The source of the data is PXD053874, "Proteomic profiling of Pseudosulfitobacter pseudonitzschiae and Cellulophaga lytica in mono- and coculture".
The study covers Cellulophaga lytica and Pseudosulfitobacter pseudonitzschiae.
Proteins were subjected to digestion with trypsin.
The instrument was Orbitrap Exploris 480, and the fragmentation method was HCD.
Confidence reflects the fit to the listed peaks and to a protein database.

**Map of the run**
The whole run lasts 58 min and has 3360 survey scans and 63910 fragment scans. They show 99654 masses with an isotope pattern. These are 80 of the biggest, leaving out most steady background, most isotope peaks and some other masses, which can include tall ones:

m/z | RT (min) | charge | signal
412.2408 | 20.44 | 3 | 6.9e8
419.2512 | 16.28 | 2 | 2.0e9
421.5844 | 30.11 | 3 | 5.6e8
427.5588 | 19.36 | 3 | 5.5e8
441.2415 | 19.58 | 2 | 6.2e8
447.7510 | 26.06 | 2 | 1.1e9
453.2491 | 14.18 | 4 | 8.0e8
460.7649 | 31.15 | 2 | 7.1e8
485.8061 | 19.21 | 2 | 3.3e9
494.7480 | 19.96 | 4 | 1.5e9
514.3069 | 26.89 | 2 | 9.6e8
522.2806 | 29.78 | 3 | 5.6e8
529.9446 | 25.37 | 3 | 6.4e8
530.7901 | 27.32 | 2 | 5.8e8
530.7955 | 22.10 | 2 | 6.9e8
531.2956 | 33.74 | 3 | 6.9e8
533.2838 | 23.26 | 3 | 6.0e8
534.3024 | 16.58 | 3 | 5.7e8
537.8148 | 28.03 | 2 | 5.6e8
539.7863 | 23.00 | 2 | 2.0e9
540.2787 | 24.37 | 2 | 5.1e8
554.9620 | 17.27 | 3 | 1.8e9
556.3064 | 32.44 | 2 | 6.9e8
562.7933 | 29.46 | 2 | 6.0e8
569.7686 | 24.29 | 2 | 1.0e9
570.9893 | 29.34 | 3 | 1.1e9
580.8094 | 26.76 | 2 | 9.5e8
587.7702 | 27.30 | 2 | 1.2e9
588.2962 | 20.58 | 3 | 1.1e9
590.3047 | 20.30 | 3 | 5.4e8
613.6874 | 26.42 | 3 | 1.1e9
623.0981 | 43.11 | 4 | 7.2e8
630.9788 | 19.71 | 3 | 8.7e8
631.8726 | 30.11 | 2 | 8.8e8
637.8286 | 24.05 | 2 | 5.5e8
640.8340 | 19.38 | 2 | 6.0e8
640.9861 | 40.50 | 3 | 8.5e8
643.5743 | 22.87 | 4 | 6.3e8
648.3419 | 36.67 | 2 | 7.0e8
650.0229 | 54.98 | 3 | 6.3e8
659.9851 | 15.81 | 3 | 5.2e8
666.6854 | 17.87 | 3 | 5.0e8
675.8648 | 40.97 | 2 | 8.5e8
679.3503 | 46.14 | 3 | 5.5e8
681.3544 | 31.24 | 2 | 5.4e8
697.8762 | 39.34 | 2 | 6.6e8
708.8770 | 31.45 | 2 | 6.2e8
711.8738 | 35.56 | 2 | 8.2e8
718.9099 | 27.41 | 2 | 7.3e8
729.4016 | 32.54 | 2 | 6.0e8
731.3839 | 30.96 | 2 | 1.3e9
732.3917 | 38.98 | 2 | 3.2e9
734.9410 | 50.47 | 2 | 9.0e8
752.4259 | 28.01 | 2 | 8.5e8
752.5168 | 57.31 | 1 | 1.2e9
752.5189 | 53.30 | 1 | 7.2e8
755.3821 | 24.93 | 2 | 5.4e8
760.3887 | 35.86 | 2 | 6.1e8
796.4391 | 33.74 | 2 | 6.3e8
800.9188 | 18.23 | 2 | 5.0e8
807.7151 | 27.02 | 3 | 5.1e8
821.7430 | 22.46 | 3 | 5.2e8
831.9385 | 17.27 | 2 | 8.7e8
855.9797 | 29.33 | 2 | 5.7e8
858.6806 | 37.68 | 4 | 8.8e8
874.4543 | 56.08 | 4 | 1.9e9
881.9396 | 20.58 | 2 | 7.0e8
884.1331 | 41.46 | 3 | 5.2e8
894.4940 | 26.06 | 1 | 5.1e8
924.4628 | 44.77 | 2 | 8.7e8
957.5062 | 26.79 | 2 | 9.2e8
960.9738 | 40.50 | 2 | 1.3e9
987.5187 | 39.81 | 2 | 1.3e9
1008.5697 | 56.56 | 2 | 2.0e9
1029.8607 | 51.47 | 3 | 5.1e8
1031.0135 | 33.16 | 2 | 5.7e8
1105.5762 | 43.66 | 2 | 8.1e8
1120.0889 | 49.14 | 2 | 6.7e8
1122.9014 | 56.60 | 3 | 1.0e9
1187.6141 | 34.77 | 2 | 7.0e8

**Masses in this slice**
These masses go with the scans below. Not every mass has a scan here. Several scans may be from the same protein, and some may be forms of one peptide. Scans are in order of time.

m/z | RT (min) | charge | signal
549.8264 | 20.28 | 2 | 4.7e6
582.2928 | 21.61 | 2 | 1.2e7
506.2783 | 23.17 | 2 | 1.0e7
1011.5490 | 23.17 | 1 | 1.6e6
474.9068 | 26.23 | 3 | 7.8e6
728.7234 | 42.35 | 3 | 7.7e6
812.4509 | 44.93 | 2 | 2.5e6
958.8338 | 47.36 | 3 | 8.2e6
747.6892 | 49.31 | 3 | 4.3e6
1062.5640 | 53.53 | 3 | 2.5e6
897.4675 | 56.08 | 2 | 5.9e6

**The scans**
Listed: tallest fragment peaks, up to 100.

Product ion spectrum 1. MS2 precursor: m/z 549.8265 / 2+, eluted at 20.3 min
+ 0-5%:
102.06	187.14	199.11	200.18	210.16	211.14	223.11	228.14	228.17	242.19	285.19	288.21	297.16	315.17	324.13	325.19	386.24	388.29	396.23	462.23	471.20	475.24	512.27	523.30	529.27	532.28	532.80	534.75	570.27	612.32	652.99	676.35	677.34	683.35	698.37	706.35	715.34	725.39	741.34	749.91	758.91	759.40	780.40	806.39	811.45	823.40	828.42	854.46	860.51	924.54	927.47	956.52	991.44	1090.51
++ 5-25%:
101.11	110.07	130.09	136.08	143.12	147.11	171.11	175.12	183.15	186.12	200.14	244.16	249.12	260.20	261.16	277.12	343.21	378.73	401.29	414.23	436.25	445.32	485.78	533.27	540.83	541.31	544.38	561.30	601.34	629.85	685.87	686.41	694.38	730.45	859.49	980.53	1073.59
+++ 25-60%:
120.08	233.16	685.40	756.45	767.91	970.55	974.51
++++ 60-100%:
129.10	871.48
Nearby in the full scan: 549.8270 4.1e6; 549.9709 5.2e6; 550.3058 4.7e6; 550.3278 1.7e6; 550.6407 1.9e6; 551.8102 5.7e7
Peak assignments:
- 101.11: a1
- 110.07: Imm-H
- 120.08: Imm-F
- 175.12: y1
- 199.11: b4-NH3^2+
- 200.18: a2
- 210.16: b2-H2O
- 211.14: b2-NH3
- 228.17: b2
- 288.21: y2
- 324.13: DAH internal
- 325.19: b3-H2O
- 343.21: y5^2+
- 378.73: y6^2+
- 386.24: a4
- 396.23: b4-H2O
- 401.29: y3
- 414.23: b4
- 436.25: y7^2+
- 471.20: DAHF internal
- 485.78: y8^2+
- 541.31: prec-NH3^2+
- 685.40: y5
- 698.37: b6
- 756.45: y6
- 811.45: b7
- 854.46: y7-NH3
- 871.48: y7
- 924.54: b8
- 970.55: y8
Likeliest peptide: KVDAHFILR
Estimated probability: 99%
Competing matches: nothing close

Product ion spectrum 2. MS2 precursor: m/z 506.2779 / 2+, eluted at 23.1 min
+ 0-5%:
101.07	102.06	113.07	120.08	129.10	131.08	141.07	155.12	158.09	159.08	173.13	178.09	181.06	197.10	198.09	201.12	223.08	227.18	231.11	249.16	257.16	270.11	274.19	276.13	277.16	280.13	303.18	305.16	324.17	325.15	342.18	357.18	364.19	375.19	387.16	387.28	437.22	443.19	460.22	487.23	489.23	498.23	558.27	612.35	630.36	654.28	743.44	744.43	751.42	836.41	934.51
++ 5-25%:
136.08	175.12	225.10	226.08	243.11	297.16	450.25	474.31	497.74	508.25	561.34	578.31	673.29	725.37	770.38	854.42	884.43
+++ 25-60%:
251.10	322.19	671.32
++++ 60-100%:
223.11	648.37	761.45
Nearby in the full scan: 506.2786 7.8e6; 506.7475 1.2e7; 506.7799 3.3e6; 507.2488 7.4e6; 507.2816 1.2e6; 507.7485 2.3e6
Peak assignments:
- 136.08: Imm-Y
- 158.09: y1-NH3
- 173.13: IS-CO internal
- 175.12: y1
- 201.12: IS internal
- 223.11: a2
- 249.16: YI-CO internal
- 251.10: b2
- 257.16: y2-NH3
- 274.19: y2
- 277.16: YI internal
- 364.19: b3
- 375.19: ISSS internal
- 387.28: y3
- 474.31: y4
- 561.34: y5
- 630.36: y6-H2O
- 648.37: y6
- 743.44: y7-H2O
- 744.43: y7-NH3
- 761.45: y7
Likeliest peptide: SYISSSIVR
Estimated probability: 99%
Competing matches: nothing close
Probably co-isolated: GTEFQFQR (2+), giving b2 159.08, y2 303.18, y3 450.25, y4 578.31, y5 725.37, y6 854.42

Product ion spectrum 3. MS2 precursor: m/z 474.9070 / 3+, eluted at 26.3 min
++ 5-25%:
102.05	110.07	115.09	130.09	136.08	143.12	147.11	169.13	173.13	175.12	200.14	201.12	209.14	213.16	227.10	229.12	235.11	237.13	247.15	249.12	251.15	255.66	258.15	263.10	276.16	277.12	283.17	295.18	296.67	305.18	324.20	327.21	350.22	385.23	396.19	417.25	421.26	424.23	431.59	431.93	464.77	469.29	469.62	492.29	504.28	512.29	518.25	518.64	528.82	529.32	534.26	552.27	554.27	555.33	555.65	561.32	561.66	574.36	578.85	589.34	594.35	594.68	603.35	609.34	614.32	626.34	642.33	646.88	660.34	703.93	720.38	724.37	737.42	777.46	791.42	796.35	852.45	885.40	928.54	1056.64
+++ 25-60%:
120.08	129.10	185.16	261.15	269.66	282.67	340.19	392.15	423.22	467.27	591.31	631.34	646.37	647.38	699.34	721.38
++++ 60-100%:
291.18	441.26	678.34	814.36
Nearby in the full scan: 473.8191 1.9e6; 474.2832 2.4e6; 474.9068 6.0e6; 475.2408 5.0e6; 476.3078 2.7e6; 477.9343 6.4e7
Peak assignments:
- 102.05: Imm-E
- 120.08: Imm-F
- 129.10: y1-H2O
- 130.09: y1-NH3
- 143.12: a2
- 147.11: y1
- 258.15: y2-H2O
- 261.15: b5-NH3^2+
- 269.66: b5^2+
- 276.16: y2
- 296.67: b6-NH3^2+
- 305.18: b6^2+
- 327.21: b3
- 392.15: DFE internal
- 424.23: b4-NH3
- 441.26: b4
- 534.26: y4-H2O
- 552.27: y4
- 609.34: b6
- 699.34: y5
- 724.37: b7
- 796.35: y6-H2O
- 814.36: y6
- 885.40: y7
Likeliest peptide: GLRNPADFEFEK
Estimated probability: 99%
Competing matches: nothing close
Probably co-isolated: IVEFLHVKPGKGPAFVR (4+), giving y1 175.12, b2 213.16, y3 421.26, y4 492.29, y5 589.34, y6 646.37, y9 928.54

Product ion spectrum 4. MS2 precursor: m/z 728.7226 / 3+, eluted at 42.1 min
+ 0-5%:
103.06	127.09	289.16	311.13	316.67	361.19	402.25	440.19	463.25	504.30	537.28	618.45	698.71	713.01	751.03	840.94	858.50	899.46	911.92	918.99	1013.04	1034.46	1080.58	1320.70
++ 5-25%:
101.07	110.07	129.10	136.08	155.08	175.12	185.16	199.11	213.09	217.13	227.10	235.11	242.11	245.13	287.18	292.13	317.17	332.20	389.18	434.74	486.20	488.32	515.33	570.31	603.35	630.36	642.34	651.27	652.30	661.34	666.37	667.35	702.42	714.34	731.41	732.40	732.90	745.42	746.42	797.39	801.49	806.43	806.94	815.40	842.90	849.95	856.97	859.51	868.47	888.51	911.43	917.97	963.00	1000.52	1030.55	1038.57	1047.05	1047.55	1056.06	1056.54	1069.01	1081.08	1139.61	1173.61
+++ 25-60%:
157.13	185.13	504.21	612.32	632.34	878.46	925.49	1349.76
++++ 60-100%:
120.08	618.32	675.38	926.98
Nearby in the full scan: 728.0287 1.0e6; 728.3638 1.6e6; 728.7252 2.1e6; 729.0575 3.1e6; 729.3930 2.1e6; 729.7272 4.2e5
Peak assignments:
- 110.07: Imm-H
- 120.08: Imm-F
- 127.09: PG-CO internal
- 155.08: PG internal
- 157.13: a2
- 175.12: y1
- 185.13: b2
- 213.09: DP internal
- 217.13: FP-CO internal
- 235.11: SF internal
- 242.11: PGS internal
- 245.13: FP internal
- 289.16: y2
- 292.13: GSF internal
- 332.20: b3
- 389.18: FPGS internal
- 402.25: y3
- 434.74: y7^2+
- 463.25: y8^2+
- 504.21: PGSFD internal
- 515.33: y4
- 570.31: y10^2+
- 618.32: y17^3+
- 630.36: y5
- 666.37: y12-H2O^2+
- 667.35: y18^3+
- 675.38: y12^2+
- 731.41: y6
- 732.90: y13^2+
- 806.43: y14^2+
- 806.94: y14^2+ 13C
- 840.94: y15-H2O^2+
- 849.95: y15^2+
- 868.47: y7
- 878.46: y16^2+
- 917.97: y17-H2O^2+
- 925.49: y8
- 926.98: y17^2+
- 1000.52: y18^2+
- 1038.57: y9
- 1139.61: y10
- 1349.76: y12
Likeliest peptide: AIFPGSFDPLTLGHTDIINR
Estimated probability: 99%
Competing matches: nothing close

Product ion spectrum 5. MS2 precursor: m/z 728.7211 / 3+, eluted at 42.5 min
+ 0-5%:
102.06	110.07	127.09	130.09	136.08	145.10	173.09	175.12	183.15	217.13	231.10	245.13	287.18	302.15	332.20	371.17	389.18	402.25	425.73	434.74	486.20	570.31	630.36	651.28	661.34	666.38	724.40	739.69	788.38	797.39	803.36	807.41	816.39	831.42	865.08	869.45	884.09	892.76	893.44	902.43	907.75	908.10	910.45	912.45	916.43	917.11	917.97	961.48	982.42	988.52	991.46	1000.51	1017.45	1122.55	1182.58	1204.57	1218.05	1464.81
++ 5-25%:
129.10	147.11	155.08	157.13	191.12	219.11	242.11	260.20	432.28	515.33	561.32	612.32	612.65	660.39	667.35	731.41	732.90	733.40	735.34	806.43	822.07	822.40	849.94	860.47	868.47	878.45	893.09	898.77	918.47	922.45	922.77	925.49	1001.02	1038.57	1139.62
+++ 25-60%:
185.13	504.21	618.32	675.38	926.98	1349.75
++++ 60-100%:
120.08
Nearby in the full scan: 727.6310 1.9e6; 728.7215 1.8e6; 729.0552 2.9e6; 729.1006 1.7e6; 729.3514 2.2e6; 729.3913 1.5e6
Same precursor as scan 4 and at about the same time. Shared peaks include that scan's y13^2+, y14^2+, y15^2+, y16^2+, y17^2+, y17^3+, y18^2+ and y18^3+.
Peak assignments:
- 110.07: Imm-H
- 120.08: Imm-F
- 127.09: PG-CO internal
- 155.08: PG internal
- 157.13: a2
- 175.12: y1
- 185.13: b2
- 217.13: FP-CO internal
- 242.11: PGS internal
- 245.13: FP internal
- 302.15: FPG internal
- 332.20: b3
- 389.18: FPGS internal
- 402.25: y3
- 425.73: y7-H2O^2+
- 434.74: y7^2+
- 504.21: PGSFD internal
- 515.33: y4
- 570.31: y10^2+
- 618.32: y17^3+
- 630.36: y5
- 666.38: y12-H2O^2+
- 667.35: y18^3+
- 675.38: y12^2+
- 731.41: y6
- 732.90: y13^2+
- 733.40: y13^2+ 13C
- 806.43: y14^2+
- 849.94: y15^2+
- 868.47: y7
- 869.45: y16-H2O^2+
- 878.45: y16^2+
- 917.97: y17-H2O^2+
- 918.47: y17-NH3^2+
- 925.49: y8
- 926.98: y17^2+
- 1000.51: y18^2+
- 1038.57: y9
- 1139.62: y10
- 1349.75: y12
Likeliest peptide: AIFPGSFDPLTLGHTDIINR
Estimated probability: 99%
Competing matches: nothing close

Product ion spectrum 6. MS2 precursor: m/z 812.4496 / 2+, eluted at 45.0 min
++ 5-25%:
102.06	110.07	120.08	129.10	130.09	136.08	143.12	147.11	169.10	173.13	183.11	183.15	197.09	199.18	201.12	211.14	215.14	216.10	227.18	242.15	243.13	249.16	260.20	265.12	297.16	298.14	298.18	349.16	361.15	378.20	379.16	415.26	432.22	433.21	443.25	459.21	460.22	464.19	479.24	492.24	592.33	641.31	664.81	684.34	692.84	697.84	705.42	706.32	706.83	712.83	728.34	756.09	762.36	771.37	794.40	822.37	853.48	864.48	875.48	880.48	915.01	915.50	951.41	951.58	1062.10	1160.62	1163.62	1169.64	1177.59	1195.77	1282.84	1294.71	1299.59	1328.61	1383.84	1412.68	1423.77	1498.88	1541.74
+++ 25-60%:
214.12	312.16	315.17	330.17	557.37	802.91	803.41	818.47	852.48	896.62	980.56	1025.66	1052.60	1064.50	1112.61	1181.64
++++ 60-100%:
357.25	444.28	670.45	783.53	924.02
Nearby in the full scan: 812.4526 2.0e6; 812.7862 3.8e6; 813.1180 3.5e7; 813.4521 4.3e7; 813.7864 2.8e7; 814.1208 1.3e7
Peak assignments:
- 102.06: Imm-E
- 120.08: Imm-F
- 129.10: y1-H2O
- 130.09: y1-NH3
- 147.11: y1
- 173.13: a2
- 183.11: b2-H2O
- 201.12: b2
- 312.16: b3-H2O
- 330.17: b3
- 378.20: y4
- 415.26: a4
- 443.25: b4
- 479.24: y5
- 592.33: y6
- 705.42: y7
- 852.48: y8
- 1052.60: y10
- 1181.64: y11
- 1423.77: y13
Likeliest peptide: LSEIETVFLLTSSGK
Estimated probability: 99%
Competing matches: nothing close
Probably co-isolated: VNTYLPNHDTSGLEILILSPLK (3+), giving b2 214.12, y2 260.20, b3 315.17, y3 357.25, y4 444.28, y6 670.45, y7 783.53, y8 896.62, y9 1025.66, y11 1195.77, y13 1383.84, b13 1412.68, y14 1498.88

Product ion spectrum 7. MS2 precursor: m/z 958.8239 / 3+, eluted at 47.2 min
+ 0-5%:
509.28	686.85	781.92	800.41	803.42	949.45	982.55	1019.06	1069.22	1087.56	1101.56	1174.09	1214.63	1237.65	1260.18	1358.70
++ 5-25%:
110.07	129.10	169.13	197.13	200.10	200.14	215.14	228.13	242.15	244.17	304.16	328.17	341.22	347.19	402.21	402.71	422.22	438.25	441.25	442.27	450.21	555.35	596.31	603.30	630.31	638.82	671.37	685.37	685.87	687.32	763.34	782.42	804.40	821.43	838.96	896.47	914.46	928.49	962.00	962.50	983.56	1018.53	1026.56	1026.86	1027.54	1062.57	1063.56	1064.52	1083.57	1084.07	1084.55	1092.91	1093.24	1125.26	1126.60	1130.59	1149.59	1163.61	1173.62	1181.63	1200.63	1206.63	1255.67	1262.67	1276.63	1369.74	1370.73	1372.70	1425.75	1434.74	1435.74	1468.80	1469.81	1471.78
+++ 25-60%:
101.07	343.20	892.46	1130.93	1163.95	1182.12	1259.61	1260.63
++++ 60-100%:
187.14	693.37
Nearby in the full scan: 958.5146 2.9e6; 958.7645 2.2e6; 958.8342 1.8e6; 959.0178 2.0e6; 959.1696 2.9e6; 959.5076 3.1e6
Peak assignments:
- 110.07: Imm-H
- 129.10: y1-H2O
- 630.31: b11^2+
- 685.87: y11^2+
- 687.32: b13^2+
- 1174.09: y20^2+
- 1206.63: y10-NH3
- 1259.61: b11
- 1370.73: y11
Likeliest peptide: VSNLNKTYHMAGGMFRPARTIHAC[+71.0371]K
Estimated probability: 40%
Competing matches: nothing close

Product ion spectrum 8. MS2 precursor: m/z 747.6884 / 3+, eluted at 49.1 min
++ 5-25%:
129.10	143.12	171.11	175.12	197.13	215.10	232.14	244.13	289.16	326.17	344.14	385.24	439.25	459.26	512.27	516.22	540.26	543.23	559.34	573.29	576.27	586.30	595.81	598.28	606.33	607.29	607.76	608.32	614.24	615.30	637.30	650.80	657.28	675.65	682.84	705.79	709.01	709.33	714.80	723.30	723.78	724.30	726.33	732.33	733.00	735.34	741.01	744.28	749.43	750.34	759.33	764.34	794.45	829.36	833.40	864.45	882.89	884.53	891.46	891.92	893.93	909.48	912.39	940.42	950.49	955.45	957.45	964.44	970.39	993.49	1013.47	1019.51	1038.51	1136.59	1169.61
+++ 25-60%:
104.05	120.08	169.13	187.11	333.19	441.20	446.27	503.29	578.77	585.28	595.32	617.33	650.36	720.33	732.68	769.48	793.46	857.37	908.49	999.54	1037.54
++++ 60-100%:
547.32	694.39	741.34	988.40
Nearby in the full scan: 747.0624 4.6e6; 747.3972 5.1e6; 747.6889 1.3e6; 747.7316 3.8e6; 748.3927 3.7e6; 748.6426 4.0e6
Peak assignments: -
Likeliest peptide: unidentified

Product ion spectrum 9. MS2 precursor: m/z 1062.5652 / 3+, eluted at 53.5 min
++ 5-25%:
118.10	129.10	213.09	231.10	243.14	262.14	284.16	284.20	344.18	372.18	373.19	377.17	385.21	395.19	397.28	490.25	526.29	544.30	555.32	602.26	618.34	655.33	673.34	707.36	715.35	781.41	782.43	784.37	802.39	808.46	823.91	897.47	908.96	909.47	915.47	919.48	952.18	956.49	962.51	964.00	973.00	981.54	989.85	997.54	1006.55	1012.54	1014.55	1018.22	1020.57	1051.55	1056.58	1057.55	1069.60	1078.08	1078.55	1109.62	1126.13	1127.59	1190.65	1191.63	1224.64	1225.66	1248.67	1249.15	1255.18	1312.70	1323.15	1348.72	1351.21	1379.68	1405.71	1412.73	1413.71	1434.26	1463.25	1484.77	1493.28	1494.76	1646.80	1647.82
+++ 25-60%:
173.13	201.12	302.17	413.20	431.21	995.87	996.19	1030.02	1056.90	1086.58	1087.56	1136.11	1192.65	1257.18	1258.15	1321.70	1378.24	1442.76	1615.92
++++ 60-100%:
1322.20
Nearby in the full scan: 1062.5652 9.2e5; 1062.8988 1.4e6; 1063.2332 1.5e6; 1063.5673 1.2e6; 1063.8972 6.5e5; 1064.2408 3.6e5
Peak assignments: -
Likeliest peptide: not identified

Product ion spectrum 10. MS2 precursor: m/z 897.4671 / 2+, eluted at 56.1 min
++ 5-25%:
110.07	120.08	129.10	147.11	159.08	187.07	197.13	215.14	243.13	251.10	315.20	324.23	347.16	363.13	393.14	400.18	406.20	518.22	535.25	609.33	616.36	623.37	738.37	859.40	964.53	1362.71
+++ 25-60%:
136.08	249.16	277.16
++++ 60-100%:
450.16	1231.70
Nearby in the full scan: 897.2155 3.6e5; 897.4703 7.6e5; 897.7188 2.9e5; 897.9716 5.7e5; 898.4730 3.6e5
Peak assignments:
- 129.10: y1-H2O
- 136.08: Imm-Y
- 147.11: y1
- 159.08: EG-CO internal
- 187.07: EG internal
- 215.14: LE-CO internal
- 243.13: LE internal
- 249.16: LY-CO internal
- 251.10: a2
- 277.16: LY internal
- 393.14: b3
- 406.20: ELY internal
- 450.16: b4
- 609.33: y5
- 616.36: y11^2+
- 738.37: y6
- 964.53: y8
- 1231.70: y11
Likeliest peptide: DYNGLPGIILELYEGK
Estimated probability: 90%
Competing matches: nothing close

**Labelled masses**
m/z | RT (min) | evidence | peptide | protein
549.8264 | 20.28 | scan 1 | KVDAHFILR | coaD
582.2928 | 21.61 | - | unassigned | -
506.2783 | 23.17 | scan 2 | SYISSSIVR | coaD
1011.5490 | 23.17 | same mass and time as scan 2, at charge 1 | SYISSSIVR | coaD
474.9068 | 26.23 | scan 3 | GLRNPADFEFEK | coaD
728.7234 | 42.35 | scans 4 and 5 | AIFPGSFDPLTLGHTDIINR | coaD
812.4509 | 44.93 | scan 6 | LSEIETVFLLTSSGK | coaD
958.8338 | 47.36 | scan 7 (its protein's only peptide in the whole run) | VSNLNKTYHMAGGMFRPARTIHAC[+71.0371]K (only a guess) | Microcin ABC transporter ATP-binding protein (A0A073IY74), if the peptide is right (rests on one peptide)
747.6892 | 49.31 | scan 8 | unassigned | -
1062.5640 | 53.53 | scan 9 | unassigned | -
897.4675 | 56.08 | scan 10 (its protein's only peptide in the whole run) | DYNGLPGIILELYEGK | GLPGLI family protein (F0RBE7) (rests on one peptide)

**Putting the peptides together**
- Scans 1, 2, 3, 4, 5 and 6: 5 peptides of Phosphopantetheine adenylyltransferase (coaD, F0RAK8). These scans cover residues 4-23, 79-99 and 108-131 of its 151 residues.